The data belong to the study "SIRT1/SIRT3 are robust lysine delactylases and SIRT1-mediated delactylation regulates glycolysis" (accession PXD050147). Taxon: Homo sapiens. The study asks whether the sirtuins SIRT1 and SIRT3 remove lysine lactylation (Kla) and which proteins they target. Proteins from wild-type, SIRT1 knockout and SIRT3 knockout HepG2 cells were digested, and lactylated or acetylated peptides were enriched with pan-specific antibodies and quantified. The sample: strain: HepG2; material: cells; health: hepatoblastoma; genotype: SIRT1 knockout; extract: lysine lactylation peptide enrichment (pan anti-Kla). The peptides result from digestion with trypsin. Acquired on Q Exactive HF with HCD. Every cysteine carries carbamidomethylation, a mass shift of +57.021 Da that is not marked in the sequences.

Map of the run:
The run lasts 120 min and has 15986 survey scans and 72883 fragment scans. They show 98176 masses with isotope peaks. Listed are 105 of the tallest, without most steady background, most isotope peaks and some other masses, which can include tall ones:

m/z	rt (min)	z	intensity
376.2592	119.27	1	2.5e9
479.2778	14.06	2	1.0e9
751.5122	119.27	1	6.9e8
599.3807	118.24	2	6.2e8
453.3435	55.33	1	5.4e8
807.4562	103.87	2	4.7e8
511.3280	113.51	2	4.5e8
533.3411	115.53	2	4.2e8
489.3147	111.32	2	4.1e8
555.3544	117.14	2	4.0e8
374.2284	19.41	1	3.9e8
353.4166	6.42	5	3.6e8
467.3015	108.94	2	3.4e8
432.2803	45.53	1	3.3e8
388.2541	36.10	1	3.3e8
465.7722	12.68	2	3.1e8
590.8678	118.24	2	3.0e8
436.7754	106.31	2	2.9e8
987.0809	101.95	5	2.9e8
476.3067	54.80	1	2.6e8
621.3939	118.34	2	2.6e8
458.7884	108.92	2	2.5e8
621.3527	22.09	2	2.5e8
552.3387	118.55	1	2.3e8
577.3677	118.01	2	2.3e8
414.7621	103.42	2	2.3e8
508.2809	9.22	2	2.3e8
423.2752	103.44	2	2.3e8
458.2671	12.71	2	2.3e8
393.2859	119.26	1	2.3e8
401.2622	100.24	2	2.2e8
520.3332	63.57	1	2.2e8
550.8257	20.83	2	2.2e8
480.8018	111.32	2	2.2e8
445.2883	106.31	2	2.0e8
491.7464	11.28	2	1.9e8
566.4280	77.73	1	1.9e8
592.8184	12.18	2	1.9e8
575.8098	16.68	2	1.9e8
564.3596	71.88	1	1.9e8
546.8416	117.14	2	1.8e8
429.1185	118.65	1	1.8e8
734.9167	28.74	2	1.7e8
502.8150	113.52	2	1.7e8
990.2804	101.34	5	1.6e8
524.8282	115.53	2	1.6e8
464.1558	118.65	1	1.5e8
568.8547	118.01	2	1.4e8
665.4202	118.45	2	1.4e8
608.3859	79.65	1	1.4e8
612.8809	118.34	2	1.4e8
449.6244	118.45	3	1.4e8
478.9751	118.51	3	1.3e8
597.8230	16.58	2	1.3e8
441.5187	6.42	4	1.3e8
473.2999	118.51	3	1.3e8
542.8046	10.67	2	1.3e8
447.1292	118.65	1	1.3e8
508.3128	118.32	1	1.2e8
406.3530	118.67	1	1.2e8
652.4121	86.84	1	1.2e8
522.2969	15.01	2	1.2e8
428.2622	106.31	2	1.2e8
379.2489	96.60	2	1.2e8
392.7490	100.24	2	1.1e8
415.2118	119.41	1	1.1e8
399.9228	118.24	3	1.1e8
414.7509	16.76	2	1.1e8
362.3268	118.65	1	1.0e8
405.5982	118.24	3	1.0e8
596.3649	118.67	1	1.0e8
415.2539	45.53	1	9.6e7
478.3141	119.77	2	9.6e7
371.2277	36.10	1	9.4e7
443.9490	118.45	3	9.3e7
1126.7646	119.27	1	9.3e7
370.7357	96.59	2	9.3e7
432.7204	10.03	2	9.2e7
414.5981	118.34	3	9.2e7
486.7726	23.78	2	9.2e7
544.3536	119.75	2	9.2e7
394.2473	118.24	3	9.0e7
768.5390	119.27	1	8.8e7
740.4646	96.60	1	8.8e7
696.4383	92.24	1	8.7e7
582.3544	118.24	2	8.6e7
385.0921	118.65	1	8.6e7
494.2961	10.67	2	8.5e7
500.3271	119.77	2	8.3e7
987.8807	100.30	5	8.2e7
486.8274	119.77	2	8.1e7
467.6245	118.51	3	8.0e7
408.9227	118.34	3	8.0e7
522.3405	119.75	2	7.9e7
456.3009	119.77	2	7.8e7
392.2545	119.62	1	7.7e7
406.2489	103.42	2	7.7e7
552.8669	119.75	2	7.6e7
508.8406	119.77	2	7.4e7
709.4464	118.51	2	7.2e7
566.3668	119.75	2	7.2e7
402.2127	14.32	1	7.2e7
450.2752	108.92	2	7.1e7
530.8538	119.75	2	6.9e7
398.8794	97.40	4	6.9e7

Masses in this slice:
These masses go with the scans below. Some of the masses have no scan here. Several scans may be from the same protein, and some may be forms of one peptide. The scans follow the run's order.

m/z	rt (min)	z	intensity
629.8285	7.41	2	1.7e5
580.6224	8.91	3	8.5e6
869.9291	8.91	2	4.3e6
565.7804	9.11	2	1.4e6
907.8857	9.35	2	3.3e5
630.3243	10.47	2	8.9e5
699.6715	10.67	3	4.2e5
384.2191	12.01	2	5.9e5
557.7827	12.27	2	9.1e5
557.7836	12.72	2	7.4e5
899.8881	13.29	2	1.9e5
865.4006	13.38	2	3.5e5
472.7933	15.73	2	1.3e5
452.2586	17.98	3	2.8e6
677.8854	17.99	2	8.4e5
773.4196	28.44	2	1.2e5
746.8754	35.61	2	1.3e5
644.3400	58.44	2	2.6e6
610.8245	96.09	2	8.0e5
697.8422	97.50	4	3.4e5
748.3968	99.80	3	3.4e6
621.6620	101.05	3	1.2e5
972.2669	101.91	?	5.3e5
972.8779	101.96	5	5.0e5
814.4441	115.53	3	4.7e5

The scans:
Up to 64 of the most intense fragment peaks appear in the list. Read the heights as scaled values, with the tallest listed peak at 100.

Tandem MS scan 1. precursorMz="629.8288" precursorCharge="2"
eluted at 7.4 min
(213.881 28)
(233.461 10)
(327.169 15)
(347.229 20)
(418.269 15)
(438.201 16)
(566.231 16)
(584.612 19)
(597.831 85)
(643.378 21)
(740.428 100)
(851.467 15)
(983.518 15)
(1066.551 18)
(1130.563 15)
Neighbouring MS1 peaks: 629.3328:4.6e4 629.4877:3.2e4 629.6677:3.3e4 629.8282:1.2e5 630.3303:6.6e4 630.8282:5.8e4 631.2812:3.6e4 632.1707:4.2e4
Best hit: KM(ox)DQPPQAK(lac)K
Conf.: 70%
Alternative assignments: something unlisted, probability 30%
Interpreted peaks: 347.229 -> y2+, 418.269 -> y3+, 643.378 -> y5+, 740.428 -> y6+, 983.518 -> y8+, 1130.563 -> y9+, 851.467 -> y7-NH3+, 1066.551 -> y9-CH4SO+, 327.169 -> b3-CH4SO+, 597.831 -> p-CH4SO++, 438.201 -> internal DQPP

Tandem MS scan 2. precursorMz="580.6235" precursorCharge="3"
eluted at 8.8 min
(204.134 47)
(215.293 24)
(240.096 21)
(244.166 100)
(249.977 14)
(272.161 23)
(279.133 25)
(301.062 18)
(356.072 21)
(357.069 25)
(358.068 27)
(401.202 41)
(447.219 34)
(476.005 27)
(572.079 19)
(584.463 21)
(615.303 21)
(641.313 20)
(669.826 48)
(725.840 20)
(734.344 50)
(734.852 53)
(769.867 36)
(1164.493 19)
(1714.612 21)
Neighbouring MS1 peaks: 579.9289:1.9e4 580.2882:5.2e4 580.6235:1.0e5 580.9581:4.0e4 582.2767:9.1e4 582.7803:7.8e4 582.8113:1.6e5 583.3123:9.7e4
Best hit: K(lac)AEGGGGGGRPGAPAAGDGK with an M+1 precursor
Conf.: 40%
Alternative assignments: something unlisted, probability 60%
Interpreted peaks: 204.134 -> y2+, 447.219 -> y5+, 615.303 -> y7+, 641.313 -> y16++, 669.826 -> y17++, 734.344 -> y18++, 769.867 -> y19++, 272.161 -> b2+, 401.202 -> b3+, 725.840 -> y18-NH3++, 244.166 -> a2+, 734.852 -> y18++ isotope

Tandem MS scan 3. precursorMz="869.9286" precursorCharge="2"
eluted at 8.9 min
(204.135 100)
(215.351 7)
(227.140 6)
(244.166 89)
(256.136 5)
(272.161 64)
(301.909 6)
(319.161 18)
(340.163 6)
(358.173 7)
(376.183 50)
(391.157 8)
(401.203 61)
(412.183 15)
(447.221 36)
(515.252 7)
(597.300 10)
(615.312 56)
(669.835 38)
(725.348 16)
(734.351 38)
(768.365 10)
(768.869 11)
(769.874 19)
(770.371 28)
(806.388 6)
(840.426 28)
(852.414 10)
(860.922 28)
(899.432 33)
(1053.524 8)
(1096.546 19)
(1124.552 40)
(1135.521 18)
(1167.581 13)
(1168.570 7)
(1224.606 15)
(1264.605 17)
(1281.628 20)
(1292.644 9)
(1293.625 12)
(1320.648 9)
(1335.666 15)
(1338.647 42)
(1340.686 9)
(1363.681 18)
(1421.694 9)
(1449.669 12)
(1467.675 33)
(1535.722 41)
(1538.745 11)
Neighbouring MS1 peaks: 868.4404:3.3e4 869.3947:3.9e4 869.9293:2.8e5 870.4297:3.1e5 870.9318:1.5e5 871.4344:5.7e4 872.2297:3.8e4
Best hit: K(lac)AEGGGGGGRPGAPAAGDGK
Conf.: 75%
Alternative assignments: something unlisted, probability 25%
Interpreted peaks: 204.135 -> y2+, 319.161 -> y3+, 376.183 -> y4+, 447.221 -> y5+, 615.312 -> y7+, 840.426 -> y10+, 1167.581 -> y14+, 1224.606 -> y15+, 1281.628 -> y16+, 1338.647 -> y17+, 669.835 -> y17++, 1467.675 -> y18+, 734.351 -> y18++, 1538.745 -> y19+, 769.874 -> y19++, 272.161 -> b2+, 401.203 -> b3+, 515.252 -> b5+, 899.432 -> b10+, 1053.524 -> b12+, 1124.552 -> b13+, 1292.644 -> b15+, 1363.681 -> b16+, 1535.722 -> b18+, 768.365 -> b18++, 358.173 -> y4-H2O+, 597.300 -> y7-H2O+, 725.348 -> y9-H2O+, 1264.605 -> y16-NH3+, 1320.648 -> y17-H2O+, 1449.669 -> y18-H2O+, 244.166 -> a2+, 1096.546 -> a13+, 860.922 -> p-H2O++, 412.183 -> internal PAAGD, 768.869 -> b18++ isotope, 770.371 -> y19++ isotope

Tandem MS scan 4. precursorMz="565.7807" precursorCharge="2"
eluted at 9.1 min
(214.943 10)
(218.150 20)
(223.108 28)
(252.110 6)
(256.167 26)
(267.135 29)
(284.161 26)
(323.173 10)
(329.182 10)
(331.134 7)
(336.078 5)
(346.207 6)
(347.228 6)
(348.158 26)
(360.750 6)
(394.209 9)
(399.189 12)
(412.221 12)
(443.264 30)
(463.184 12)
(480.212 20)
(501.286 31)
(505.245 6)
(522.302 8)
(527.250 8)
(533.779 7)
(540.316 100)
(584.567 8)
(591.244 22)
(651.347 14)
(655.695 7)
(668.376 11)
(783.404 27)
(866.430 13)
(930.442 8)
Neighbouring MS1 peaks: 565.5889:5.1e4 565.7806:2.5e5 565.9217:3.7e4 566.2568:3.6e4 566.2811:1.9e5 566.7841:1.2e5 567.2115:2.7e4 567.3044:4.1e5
Best hit: K(lac)M(ox)DQPPQAK
Conf.: 75%
Alternative assignments: something unlisted, probability 25%
Interpreted peaks: 218.150 -> y2+, 346.207 -> y3+, 443.264 -> y4+, 540.316 -> y5+, 668.376 -> y6+, 783.404 -> y7+, 930.442 -> y8+, 348.158 -> b2+, 463.184 -> b3+, 591.244 -> b4+, 329.182 -> y3-NH3+, 651.347 -> y6-NH3+, 284.161 -> b2-CH4SO+, 331.134 -> b2-NH3+, 399.189 -> b3-CH4SO+, 527.250 -> b4-CH4SO+, 533.779 -> p-CH4SO++, 323.173 -> internal QPP, 394.209 -> internal PPQA

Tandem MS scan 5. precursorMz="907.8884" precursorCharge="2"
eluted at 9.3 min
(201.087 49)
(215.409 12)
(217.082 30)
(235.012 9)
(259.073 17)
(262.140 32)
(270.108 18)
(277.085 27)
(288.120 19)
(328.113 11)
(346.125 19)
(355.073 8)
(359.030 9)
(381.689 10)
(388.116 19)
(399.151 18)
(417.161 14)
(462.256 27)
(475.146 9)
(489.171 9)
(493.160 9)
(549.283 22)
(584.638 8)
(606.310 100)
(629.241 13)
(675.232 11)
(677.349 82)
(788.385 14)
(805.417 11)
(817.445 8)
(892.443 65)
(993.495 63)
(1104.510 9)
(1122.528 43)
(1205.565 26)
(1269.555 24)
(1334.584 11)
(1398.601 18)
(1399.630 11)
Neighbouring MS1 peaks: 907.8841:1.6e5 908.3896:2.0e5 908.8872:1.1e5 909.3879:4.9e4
Best hit: AESEEM(ox)ETSQAGSK(lac)DK
Conf.: 75%
Alternative assignments: something unlisted, probability 25%
Interpreted peaks: 262.140 -> y2+, 462.256 -> y3+, 549.283 -> y4+, 606.310 -> y5+, 677.349 -> y6+, 805.417 -> y7+, 892.443 -> y8+, 993.495 -> y9+, 1122.528 -> y10+, 1269.555 -> y11+, 1398.601 -> y12+, 201.087 -> b2+, 288.120 -> b3+, 417.161 -> b4+, 788.385 -> y7-NH3+, 1104.510 -> y10-H2O+, 1205.565 -> y11-CH4SO+, 270.108 -> b3-H2O+, 399.151 -> b4-H2O+, 629.241 -> b6-CH4SO+, 675.232 -> b6-H2O+, 217.082 -> internal ES, 259.073 -> internal EM(ox)-H2O, 277.085 -> internal EM(ox), 328.113 -> internal ESE-H2O, 346.125 -> internal ESE, 493.160 -> internal SEEM(ox)

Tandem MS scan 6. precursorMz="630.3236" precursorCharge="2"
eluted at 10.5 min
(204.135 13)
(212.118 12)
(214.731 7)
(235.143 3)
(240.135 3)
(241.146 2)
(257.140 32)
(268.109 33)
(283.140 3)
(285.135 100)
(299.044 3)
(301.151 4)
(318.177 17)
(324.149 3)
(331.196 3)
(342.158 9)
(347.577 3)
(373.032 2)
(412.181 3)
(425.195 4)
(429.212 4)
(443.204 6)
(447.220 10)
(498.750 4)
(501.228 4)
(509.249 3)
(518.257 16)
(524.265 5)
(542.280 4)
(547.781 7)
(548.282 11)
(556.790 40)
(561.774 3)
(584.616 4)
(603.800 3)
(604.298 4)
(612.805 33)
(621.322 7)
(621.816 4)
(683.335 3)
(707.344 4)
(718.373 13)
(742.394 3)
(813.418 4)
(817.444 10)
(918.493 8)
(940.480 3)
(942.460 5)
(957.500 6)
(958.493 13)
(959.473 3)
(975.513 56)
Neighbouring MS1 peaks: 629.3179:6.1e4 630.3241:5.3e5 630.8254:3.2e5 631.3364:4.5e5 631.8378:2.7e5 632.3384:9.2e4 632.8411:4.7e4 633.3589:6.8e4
Best hit: FHGTVK(lac)AENGK
Conf.: 75%
Alternative assignments: something unlisted, probability 25%
Interpreted peaks: 204.135 -> y2+, 318.177 -> y3+, 447.220 -> y4+, 518.257 -> y5+, 718.373 -> y6+, 817.444 -> y7+, 918.493 -> y8+, 975.513 -> y9+, 556.790 -> y10++, 285.135 -> b2+, 342.158 -> b3+, 443.204 -> b4+, 542.280 -> b5+, 742.394 -> b6+, 813.418 -> b7+, 942.460 -> b8+, 301.151 -> y3-NH3+, 429.212 -> y4-H2O+, 501.228 -> y5-NH3+, 957.500 -> y9-H2O+, 958.493 -> y9-NH3+, 547.781 -> y10-H2O++, 548.282 -> y10-NH3++, 324.149 -> b3-H2O+, 425.195 -> b4-H2O+, 524.265 -> b5-H2O+, 257.140 -> a2+, 621.322 -> p-H2O++, 621.816 -> p-NH3++

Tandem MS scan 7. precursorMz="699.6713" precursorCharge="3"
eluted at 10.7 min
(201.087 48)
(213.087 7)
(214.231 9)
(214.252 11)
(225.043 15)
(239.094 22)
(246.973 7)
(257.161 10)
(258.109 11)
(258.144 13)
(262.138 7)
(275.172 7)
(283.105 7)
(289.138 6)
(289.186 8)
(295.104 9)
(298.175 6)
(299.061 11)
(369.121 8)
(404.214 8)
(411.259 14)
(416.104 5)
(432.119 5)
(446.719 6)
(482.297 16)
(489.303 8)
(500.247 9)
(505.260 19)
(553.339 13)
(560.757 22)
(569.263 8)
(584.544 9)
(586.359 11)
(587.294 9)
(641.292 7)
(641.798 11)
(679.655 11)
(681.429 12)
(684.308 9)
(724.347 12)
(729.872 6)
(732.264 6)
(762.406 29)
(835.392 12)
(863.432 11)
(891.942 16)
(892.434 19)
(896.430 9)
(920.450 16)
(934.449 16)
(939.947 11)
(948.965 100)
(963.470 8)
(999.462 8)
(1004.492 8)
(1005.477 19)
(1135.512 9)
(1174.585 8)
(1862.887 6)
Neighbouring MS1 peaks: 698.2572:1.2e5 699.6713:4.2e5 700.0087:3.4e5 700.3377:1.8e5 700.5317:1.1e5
Best hit: AEGGGGGGRPGAPAAGDGK(lac)TEQK
Conf.: 75%
Alternative assignments: something unlisted, probability 25%
Interpreted peaks: 275.172 -> y2+, 404.214 -> y3+, 505.260 -> y4+, 762.406 -> y6+, 934.449 -> y8+, 1005.477 -> y9+, 587.294 -> y11++, 863.432 -> y18++, 891.942 -> y19++, 920.450 -> y20++, 948.965 -> y21++, 201.087 -> b2+, 258.109 -> b3+, 257.161 -> y2-H2O+, 258.144 -> y2-NH3+

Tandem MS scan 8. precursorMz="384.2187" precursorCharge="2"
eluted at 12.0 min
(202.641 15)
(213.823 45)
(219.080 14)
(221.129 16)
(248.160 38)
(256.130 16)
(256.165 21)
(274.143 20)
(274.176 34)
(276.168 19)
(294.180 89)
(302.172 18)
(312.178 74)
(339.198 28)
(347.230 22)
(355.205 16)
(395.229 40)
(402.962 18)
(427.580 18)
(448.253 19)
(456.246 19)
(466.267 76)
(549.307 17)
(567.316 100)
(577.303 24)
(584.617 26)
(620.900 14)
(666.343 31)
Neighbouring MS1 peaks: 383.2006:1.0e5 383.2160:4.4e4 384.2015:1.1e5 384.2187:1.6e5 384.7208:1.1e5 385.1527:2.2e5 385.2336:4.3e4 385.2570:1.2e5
Best hit: LSTAFTK
Conf.: 95%
Alternative assignments: n/a
Interpreted peaks: 248.160 -> y2+, 395.229 -> y3+, 466.267 -> y4+, 567.316 -> y5+, 302.172 -> b3+, 448.253 -> y4-H2O+, 549.307 -> y5-H2O+, 274.176 -> a3+

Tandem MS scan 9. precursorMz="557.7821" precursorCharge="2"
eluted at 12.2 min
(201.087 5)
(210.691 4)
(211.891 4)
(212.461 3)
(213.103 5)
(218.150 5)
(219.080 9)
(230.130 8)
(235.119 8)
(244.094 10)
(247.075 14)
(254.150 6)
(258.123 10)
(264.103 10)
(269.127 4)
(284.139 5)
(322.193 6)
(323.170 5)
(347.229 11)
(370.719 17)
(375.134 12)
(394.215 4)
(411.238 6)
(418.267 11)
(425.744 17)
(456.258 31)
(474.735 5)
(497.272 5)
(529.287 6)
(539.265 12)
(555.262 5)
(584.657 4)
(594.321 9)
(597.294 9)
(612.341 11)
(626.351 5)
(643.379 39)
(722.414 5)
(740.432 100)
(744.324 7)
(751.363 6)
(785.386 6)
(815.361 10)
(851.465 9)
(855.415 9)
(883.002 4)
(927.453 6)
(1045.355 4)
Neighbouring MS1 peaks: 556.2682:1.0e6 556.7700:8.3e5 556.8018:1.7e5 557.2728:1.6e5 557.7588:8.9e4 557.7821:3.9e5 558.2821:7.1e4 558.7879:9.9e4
Best hit: MDQPPQAK(lac)K
Conf.: 85%
Alternative assignments: something unlisted, probability 15%
Interpreted peaks: 347.229 -> y2+, 418.267 -> y3+, 643.379 -> y5+, 322.193 -> y5++, 740.432 -> y6+, 370.719 -> y6++, 247.075 -> b2+, 375.134 -> b3+, 626.351 -> y5-NH3+, 851.465 -> y7-NH3+, 219.080 -> a2+, 244.094 -> internal DQ, 323.170 -> internal QPP, 497.272 -> internal PQAK(lac)

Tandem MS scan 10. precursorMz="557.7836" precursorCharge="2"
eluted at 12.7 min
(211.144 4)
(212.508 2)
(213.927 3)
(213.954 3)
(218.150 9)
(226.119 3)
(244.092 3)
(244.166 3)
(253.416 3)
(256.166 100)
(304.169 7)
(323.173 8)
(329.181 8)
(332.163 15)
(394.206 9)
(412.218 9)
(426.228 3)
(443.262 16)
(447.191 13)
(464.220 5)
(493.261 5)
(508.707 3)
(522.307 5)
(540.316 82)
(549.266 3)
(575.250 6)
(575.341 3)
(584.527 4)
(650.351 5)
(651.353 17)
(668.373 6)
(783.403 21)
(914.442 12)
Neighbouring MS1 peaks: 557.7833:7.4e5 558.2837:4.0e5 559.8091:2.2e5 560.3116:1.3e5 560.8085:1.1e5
Best hit: K(lac)MDQPPQAK
Conf.: 75%
Alternative assignments: something unlisted, probability 25%
Interpreted peaks: 218.150 -> y2+, 443.262 -> y4+, 540.316 -> y5+, 668.373 -> y6+, 783.403 -> y7+, 914.442 -> y8+, 332.163 -> b2+, 447.191 -> b3+, 575.250 -> b4+, 329.181 -> y3-NH3+, 651.353 -> y6-NH3+, 304.169 -> a2+, 549.266 -> p-NH3++, 226.119 -> internal QP, 244.092 -> internal DQ, 323.173 -> internal QPP, 394.206 -> internal PPQA

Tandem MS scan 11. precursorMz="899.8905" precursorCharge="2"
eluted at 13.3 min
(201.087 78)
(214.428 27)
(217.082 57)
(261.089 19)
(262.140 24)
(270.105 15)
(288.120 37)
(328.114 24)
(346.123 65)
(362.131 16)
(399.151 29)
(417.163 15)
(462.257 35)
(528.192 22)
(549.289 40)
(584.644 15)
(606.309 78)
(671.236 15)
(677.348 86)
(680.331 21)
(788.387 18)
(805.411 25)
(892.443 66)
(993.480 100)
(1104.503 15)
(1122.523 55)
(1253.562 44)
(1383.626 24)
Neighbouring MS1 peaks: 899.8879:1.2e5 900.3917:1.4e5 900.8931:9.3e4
Best hit: AESEEMETSQAGSK(lac)DK
Conf.: 75%
Alternative assignments: something unlisted, probability 25%
Interpreted peaks: 262.140 -> y2+, 462.257 -> y3+, 549.289 -> y4+, 606.309 -> y5+, 677.348 -> y6+, 805.411 -> y7+, 892.443 -> y8+, 993.480 -> y9+, 1122.523 -> y10+, 1253.562 -> y11+, 201.087 -> b2+, 288.120 -> b3+, 417.163 -> b4+, 788.387 -> y7-NH3+, 1104.503 -> y10-H2O+, 270.105 -> b3-H2O+, 399.151 -> b4-H2O+, 528.192 -> b5-H2O+, 217.082 -> internal ES, 261.089 -> internal EM, 328.114 -> internal ESE-H2O, 346.123 -> internal ESE

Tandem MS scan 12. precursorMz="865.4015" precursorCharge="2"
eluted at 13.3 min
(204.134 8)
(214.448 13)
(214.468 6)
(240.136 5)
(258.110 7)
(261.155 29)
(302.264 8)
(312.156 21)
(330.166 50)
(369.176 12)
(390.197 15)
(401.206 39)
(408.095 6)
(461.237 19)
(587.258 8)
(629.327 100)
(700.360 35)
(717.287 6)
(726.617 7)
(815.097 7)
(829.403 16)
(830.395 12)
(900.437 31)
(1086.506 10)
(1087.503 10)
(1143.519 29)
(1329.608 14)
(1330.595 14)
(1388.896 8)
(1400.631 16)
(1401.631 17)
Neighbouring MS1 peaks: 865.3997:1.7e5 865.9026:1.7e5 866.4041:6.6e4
Best hit: K(lac)EAGEGGEAEAPAAEGGK
Conf.: 75%
Alternative assignments: something unlisted, probability 25%
Interpreted peaks: 204.134 -> y2+, 261.155 -> y3+, 390.197 -> y4+, 461.237 -> y5+, 629.327 -> y7+, 700.360 -> y8+, 829.403 -> y9+, 900.437 -> y10+, 1086.506 -> y12+, 1143.519 -> y13+, 1329.608 -> y15+, 1400.631 -> y16+, 330.166 -> b2+, 401.206 -> b3+, 587.258 -> b5+, 312.156 -> b2-H2O+, 240.136 -> internal APA, 258.110 -> internal EAG, 369.176 -> internal AEAP, 1087.503 -> y12+ isotope, 1401.631 -> y16+ isotope

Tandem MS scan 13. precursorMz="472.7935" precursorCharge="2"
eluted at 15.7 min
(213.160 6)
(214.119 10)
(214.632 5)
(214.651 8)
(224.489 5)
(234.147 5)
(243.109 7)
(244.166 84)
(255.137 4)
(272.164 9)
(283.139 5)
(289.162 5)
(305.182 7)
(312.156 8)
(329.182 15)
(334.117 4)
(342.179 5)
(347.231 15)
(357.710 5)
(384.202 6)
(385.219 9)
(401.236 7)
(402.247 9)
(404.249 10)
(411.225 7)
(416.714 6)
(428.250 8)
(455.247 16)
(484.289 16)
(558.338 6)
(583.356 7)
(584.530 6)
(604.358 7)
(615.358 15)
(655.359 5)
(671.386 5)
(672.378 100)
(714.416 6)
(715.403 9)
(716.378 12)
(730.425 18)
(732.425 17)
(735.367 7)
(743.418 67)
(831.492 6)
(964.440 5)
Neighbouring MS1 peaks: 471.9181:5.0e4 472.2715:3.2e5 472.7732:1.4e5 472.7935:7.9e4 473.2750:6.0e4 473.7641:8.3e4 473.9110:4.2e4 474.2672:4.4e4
Best hit: LVQK(lac)VASK
Conf.: 40%
Alternative assignments: something unlisted, probability 60%
Interpreted peaks: 234.147 -> y2+, 305.182 -> y3+, 404.249 -> y4+, 604.358 -> y5+, 732.425 -> y6+, 831.492 -> y7+, 213.160 -> b2+, 714.416 -> y6-H2O+, 715.403 -> y6-NH3+, 357.710 -> y6-H2O++

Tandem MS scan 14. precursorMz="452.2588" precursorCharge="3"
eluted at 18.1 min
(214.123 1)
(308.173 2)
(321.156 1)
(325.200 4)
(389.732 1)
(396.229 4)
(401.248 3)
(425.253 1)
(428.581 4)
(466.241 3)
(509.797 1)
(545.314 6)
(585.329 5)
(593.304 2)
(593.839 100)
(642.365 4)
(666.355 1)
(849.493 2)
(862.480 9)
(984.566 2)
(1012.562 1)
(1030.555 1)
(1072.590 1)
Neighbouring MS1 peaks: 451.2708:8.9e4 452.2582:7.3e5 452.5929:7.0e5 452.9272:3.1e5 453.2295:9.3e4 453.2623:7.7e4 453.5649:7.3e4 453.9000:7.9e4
Best hit: APPARPVK(lac)GAYR
Conf.: 90%
Alternative assignments: n/a
Interpreted peaks: 466.241 -> y4+, 666.355 -> y5+, 862.480 -> y7+, 509.797 -> y8++, 545.314 -> y9++, 593.839 -> y10++, 396.229 -> y10+++, 642.365 -> y11++, 428.581 -> y11+++, 321.156 -> y2-NH3+, 1072.590 -> y9-NH3+, 585.329 -> y10-NH3++, 325.200 -> internal PAR

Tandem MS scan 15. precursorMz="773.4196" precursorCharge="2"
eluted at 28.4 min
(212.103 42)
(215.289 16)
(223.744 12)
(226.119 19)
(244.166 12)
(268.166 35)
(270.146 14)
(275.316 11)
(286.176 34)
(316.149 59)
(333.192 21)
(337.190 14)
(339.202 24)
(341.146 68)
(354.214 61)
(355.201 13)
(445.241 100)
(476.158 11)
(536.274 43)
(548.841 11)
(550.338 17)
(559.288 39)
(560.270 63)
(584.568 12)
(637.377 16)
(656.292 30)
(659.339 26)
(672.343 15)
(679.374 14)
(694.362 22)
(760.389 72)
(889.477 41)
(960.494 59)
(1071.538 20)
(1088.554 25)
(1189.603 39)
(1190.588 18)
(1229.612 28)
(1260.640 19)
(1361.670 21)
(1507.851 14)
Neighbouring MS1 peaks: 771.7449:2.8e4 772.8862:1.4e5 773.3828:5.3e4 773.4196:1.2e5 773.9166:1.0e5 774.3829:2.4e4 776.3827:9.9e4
Best hit: AITATQK(lac)TVDGPSGK
Conf.: 90%
Alternative assignments: n/a
Interpreted peaks: 445.241 -> y5+, 560.270 -> y6+, 659.339 -> y7+, 760.389 -> y8+, 960.494 -> y9+, 1088.554 -> y10+, 1189.603 -> y11+, 1260.640 -> y12+, 1361.670 -> y13+, 286.176 -> b3+, 1071.538 -> y10-NH3+, 536.274 -> y10-NH3++, 672.343 -> y13-H2O++, 268.166 -> b3-H2O+, 339.202 -> b4-H2O+, 316.149 -> internal TVD

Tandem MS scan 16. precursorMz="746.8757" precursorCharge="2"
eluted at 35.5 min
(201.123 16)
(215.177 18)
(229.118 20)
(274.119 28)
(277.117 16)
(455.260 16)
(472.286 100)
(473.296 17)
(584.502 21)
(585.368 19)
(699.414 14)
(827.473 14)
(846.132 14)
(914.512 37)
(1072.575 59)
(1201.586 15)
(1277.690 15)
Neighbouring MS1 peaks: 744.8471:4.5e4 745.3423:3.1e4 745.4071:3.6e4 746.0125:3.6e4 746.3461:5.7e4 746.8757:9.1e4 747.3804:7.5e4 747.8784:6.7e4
Best hit: GSFEGTSQNLPK(lac)R
Conf.: 90%
Alternative assignments: n/a
Interpreted peaks: 472.286 -> y3+, 585.368 -> y4+, 699.414 -> y5+, 827.473 -> y6+, 914.512 -> y7+, 1072.575 -> y9+, 455.260 -> y3-NH3+, 274.119 -> b3-H2O+, 277.117 -> internal FE

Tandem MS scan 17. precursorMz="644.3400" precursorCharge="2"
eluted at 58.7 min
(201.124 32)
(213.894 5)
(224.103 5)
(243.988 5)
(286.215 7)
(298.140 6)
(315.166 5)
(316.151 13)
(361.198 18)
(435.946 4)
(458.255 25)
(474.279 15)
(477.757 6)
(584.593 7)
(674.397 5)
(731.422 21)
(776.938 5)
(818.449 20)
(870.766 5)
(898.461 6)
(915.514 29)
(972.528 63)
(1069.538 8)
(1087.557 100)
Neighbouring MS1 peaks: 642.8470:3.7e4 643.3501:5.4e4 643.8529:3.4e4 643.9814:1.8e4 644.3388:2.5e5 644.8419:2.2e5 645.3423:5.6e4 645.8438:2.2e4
Best hit: TVDGPSGK(lac)LWR
Conf.: 75%
Alternative assignments: something unlisted, probability 25%
Interpreted peaks: 361.198 -> y2+, 474.279 -> y3+, 674.397 -> y4+, 731.422 -> y5+, 818.449 -> y6+, 915.514 -> y7+, 458.255 -> y7++, 972.528 -> y8+, 1087.557 -> y9+, 201.124 -> b2+, 316.151 -> b3+, 477.757 -> y8-H2O++, 1069.538 -> y9-H2O+, 298.140 -> b3-H2O+

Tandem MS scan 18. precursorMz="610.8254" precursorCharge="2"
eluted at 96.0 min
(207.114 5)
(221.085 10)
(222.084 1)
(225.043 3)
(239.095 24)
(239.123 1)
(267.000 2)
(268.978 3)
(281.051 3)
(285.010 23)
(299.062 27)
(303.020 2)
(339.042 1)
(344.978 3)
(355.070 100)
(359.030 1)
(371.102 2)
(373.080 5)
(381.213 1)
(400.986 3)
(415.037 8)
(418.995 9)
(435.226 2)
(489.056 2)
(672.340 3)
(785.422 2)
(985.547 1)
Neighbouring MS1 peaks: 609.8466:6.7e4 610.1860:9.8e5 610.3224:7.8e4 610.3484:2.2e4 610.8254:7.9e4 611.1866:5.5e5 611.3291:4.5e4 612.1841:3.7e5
Best hit: SFK(lac)LSGFSFK with an M+1 precursor
Conf.: 40%
Alternative assignments: something unlisted, probability 60%
Interpreted peaks: 381.213 -> y3+, 672.340 -> y6+, 785.422 -> y7+, 985.547 -> y8+, 435.226 -> b3+, 207.114 -> a2+

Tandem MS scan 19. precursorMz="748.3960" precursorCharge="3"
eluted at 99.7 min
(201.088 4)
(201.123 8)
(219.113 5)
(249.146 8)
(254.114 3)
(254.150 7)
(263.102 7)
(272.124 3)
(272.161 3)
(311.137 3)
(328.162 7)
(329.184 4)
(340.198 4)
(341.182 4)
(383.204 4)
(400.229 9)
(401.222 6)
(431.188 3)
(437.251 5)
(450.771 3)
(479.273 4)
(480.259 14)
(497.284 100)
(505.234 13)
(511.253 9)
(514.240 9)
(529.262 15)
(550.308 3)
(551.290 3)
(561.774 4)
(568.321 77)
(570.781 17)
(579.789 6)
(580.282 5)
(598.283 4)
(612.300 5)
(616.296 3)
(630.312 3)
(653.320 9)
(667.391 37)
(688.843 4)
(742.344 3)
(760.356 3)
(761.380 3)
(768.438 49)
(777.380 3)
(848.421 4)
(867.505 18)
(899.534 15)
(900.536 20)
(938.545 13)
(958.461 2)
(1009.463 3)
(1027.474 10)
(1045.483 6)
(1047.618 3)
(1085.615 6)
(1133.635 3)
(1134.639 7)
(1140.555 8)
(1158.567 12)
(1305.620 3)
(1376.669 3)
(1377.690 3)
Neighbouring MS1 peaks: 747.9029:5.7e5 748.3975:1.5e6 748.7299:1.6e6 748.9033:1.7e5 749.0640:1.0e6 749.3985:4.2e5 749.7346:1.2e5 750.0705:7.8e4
Best hit: EAAGK(lac)SSGPTSLFAVTVAPPGAR
Conf.: 75%
Alternative assignments: something unlisted, probability 25%
Interpreted peaks: 400.229 -> y4+, 497.284 -> y5+, 249.146 -> y5++, 568.321 -> y6+, 667.391 -> y7+, 768.438 -> y8+, 867.505 -> y9+, 938.545 -> y10+, 1085.615 -> y11+, 201.088 -> b2+, 272.124 -> b3+, 529.262 -> b5+, 616.296 -> b6+, 760.356 -> b8+, 1045.483 -> b11+, 1158.567 -> b12+, 579.789 -> b12++, 653.320 -> b13++, 1376.669 -> b14+, 688.843 -> b14++, 383.204 -> y4-NH3+, 480.259 -> y5-NH3+, 551.290 -> y6-NH3+, 254.114 -> b3-H2O+, 311.137 -> b4-H2O+, 511.253 -> b5-H2O+, 598.283 -> b6-H2O+, 742.344 -> b8-H2O+, 1027.474 -> b11-H2O+, 514.240 -> b11-H2O++, 1140.555 -> b12-H2O+, 570.781 -> b12-H2O++, 201.123 -> internal SL, 219.113 -> internal FA, 254.150 -> internal AVT-H2O, 272.161 -> internal AVT, 329.184 -> internal AGK(lac)

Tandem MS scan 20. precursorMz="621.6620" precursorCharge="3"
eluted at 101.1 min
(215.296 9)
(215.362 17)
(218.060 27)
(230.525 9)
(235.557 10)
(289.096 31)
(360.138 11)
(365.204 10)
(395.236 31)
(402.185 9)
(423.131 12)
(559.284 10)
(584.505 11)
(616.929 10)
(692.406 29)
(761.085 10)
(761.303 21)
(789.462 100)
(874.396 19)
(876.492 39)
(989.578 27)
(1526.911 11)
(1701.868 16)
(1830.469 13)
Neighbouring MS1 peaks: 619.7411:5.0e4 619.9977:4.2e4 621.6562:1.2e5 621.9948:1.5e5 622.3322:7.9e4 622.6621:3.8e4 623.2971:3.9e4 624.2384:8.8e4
Best hit: GCALQCAILSPAFK(lac)VR
Conf.: 75%
Alternative assignments: something unlisted, probability 25%
Interpreted peaks: 692.406 -> y5+, 789.462 -> y6+, 395.236 -> y6++, 876.492 -> y7+, 989.578 -> y8+, 218.060 -> b2+, 289.096 -> b3+, 402.185 -> b4+, 761.303 -> b7+, 874.396 -> b8+

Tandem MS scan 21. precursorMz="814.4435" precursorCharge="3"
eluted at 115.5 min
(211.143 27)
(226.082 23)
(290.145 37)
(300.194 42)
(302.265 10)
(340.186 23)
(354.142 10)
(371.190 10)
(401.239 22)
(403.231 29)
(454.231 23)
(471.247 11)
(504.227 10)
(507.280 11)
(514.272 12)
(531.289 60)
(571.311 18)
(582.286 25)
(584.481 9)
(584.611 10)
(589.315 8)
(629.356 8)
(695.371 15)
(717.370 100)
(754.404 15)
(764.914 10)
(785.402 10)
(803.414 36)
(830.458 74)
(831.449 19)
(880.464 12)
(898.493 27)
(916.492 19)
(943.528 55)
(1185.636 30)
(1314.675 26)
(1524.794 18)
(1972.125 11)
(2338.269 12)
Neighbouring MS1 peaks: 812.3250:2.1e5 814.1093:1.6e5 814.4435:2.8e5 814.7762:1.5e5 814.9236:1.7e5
Best hit: VK(lac)TSTVDLPIENQLLWQIDR with an M+1 precursor
Conf.: 90%
Alternative assignments: n/a
Interpreted peaks: 290.145 -> y2+, 403.231 -> y3+, 531.289 -> y4+, 717.370 -> y5+, 830.458 -> y6+, 943.528 -> y7+, 1185.636 -> y9+, 1314.675 -> y10+, 1524.794 -> y12+, 300.194 -> b2+, 401.239 -> b3+, 589.315 -> b5+, 803.414 -> b7+, 916.492 -> b8+, 507.280 -> b9++, 514.272 -> y4-NH3+, 754.404 -> y12-NH3++, 471.247 -> b4-NH3+, 571.311 -> b5-H2O+, 785.402 -> b7-H2O+, 898.493 -> b8-H2O+, 211.143 -> internal LP, 340.186 -> internal PIE, 454.231 -> internal PIEN, 582.286 -> internal PIENQ, 695.371 -> internal PIENQL

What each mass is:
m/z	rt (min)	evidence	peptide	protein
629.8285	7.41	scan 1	KM(ox)DQPPQAK(lac)K (uncertain)	HSPA4, if the peptide is right
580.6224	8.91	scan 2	K(lac)AEGGGGGGRPGAPAAGDGK with an M+1 precursor (only a guess)	HNRNPU, if the peptide is right
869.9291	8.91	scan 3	K(lac)AEGGGGGGRPGAPAAGDGK (uncertain)	HNRNPU, if the peptide is right
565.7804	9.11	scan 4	K(lac)M(ox)DQPPQAK (uncertain)	HSPA4, if the peptide is right
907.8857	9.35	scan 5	AESEEM(ox)ETSQAGSK(lac)DK (uncertain)	HSPA4, if the peptide is right
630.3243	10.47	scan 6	FHGTVK(lac)AENGK (uncertain)	GAPDH, if the peptide is right
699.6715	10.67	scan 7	AEGGGGGGRPGAPAAGDGK(lac)TEQK (uncertain)	HNRNPU, if the peptide is right
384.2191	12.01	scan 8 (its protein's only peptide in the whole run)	LSTAFTK	PAMR1 (rests on one peptide)
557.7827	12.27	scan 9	MDQPPQAK(lac)K	HSPA4
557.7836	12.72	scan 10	K(lac)MDQPPQAK (uncertain)	HSPA4, if the peptide is right
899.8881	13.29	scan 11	AESEEMETSQAGSK(lac)DK (uncertain)	HSPA4, if the peptide is right
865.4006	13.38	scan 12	K(lac)EAGEGGEAEAPAAEGGK (uncertain)	MARCKS, if the peptide is right
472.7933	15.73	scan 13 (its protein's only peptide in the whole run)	LVQK(lac)VASK (only a guess)	ZBED4, if the peptide is right (rests on one peptide)
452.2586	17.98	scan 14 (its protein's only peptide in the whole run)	APPARPVK(lac)GAYR	KHDRBS1 (rests on one peptide)
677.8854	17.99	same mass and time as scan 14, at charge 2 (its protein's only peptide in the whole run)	APPARPVK(lac)GAYR	KHDRBS1 (rests on one peptide)
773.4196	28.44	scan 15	AITATQK(lac)TVDGPSGK	GAPDH
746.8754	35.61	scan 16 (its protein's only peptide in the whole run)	GSFEGTSQNLPK(lac)R	ZCCHC9 (rests on one peptide)
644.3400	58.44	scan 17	TVDGPSGK(lac)LWR (uncertain)	GAPDH, if the peptide is right
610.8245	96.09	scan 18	SFK(lac)LSGFSFK with an M+1 precursor (only a guess)	MARCKS, if the peptide is right
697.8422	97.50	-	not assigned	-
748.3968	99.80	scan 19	EAAGK(lac)SSGPTSLFAVTVAPPGAR (uncertain)	HNRNPU, if the peptide is right
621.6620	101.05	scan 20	GCALQCAILSPAFK(lac)VR (uncertain)	HSPA4 (or a close relative), if the peptide is right
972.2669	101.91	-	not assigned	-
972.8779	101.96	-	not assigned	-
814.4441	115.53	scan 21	VK(lac)TSTVDLPIENQLLWQIDR with an M+1 precursor	HSPA4

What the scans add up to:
- Scans 9 and 21: 2 peptides of Heat shock 70 kDa protein 4 (HSPA4, P34932). These scans cover residues 561-569 and 572-591 of its 840 residues. Scans 1, 4, 5, 10, 11 and 20 may belong here too.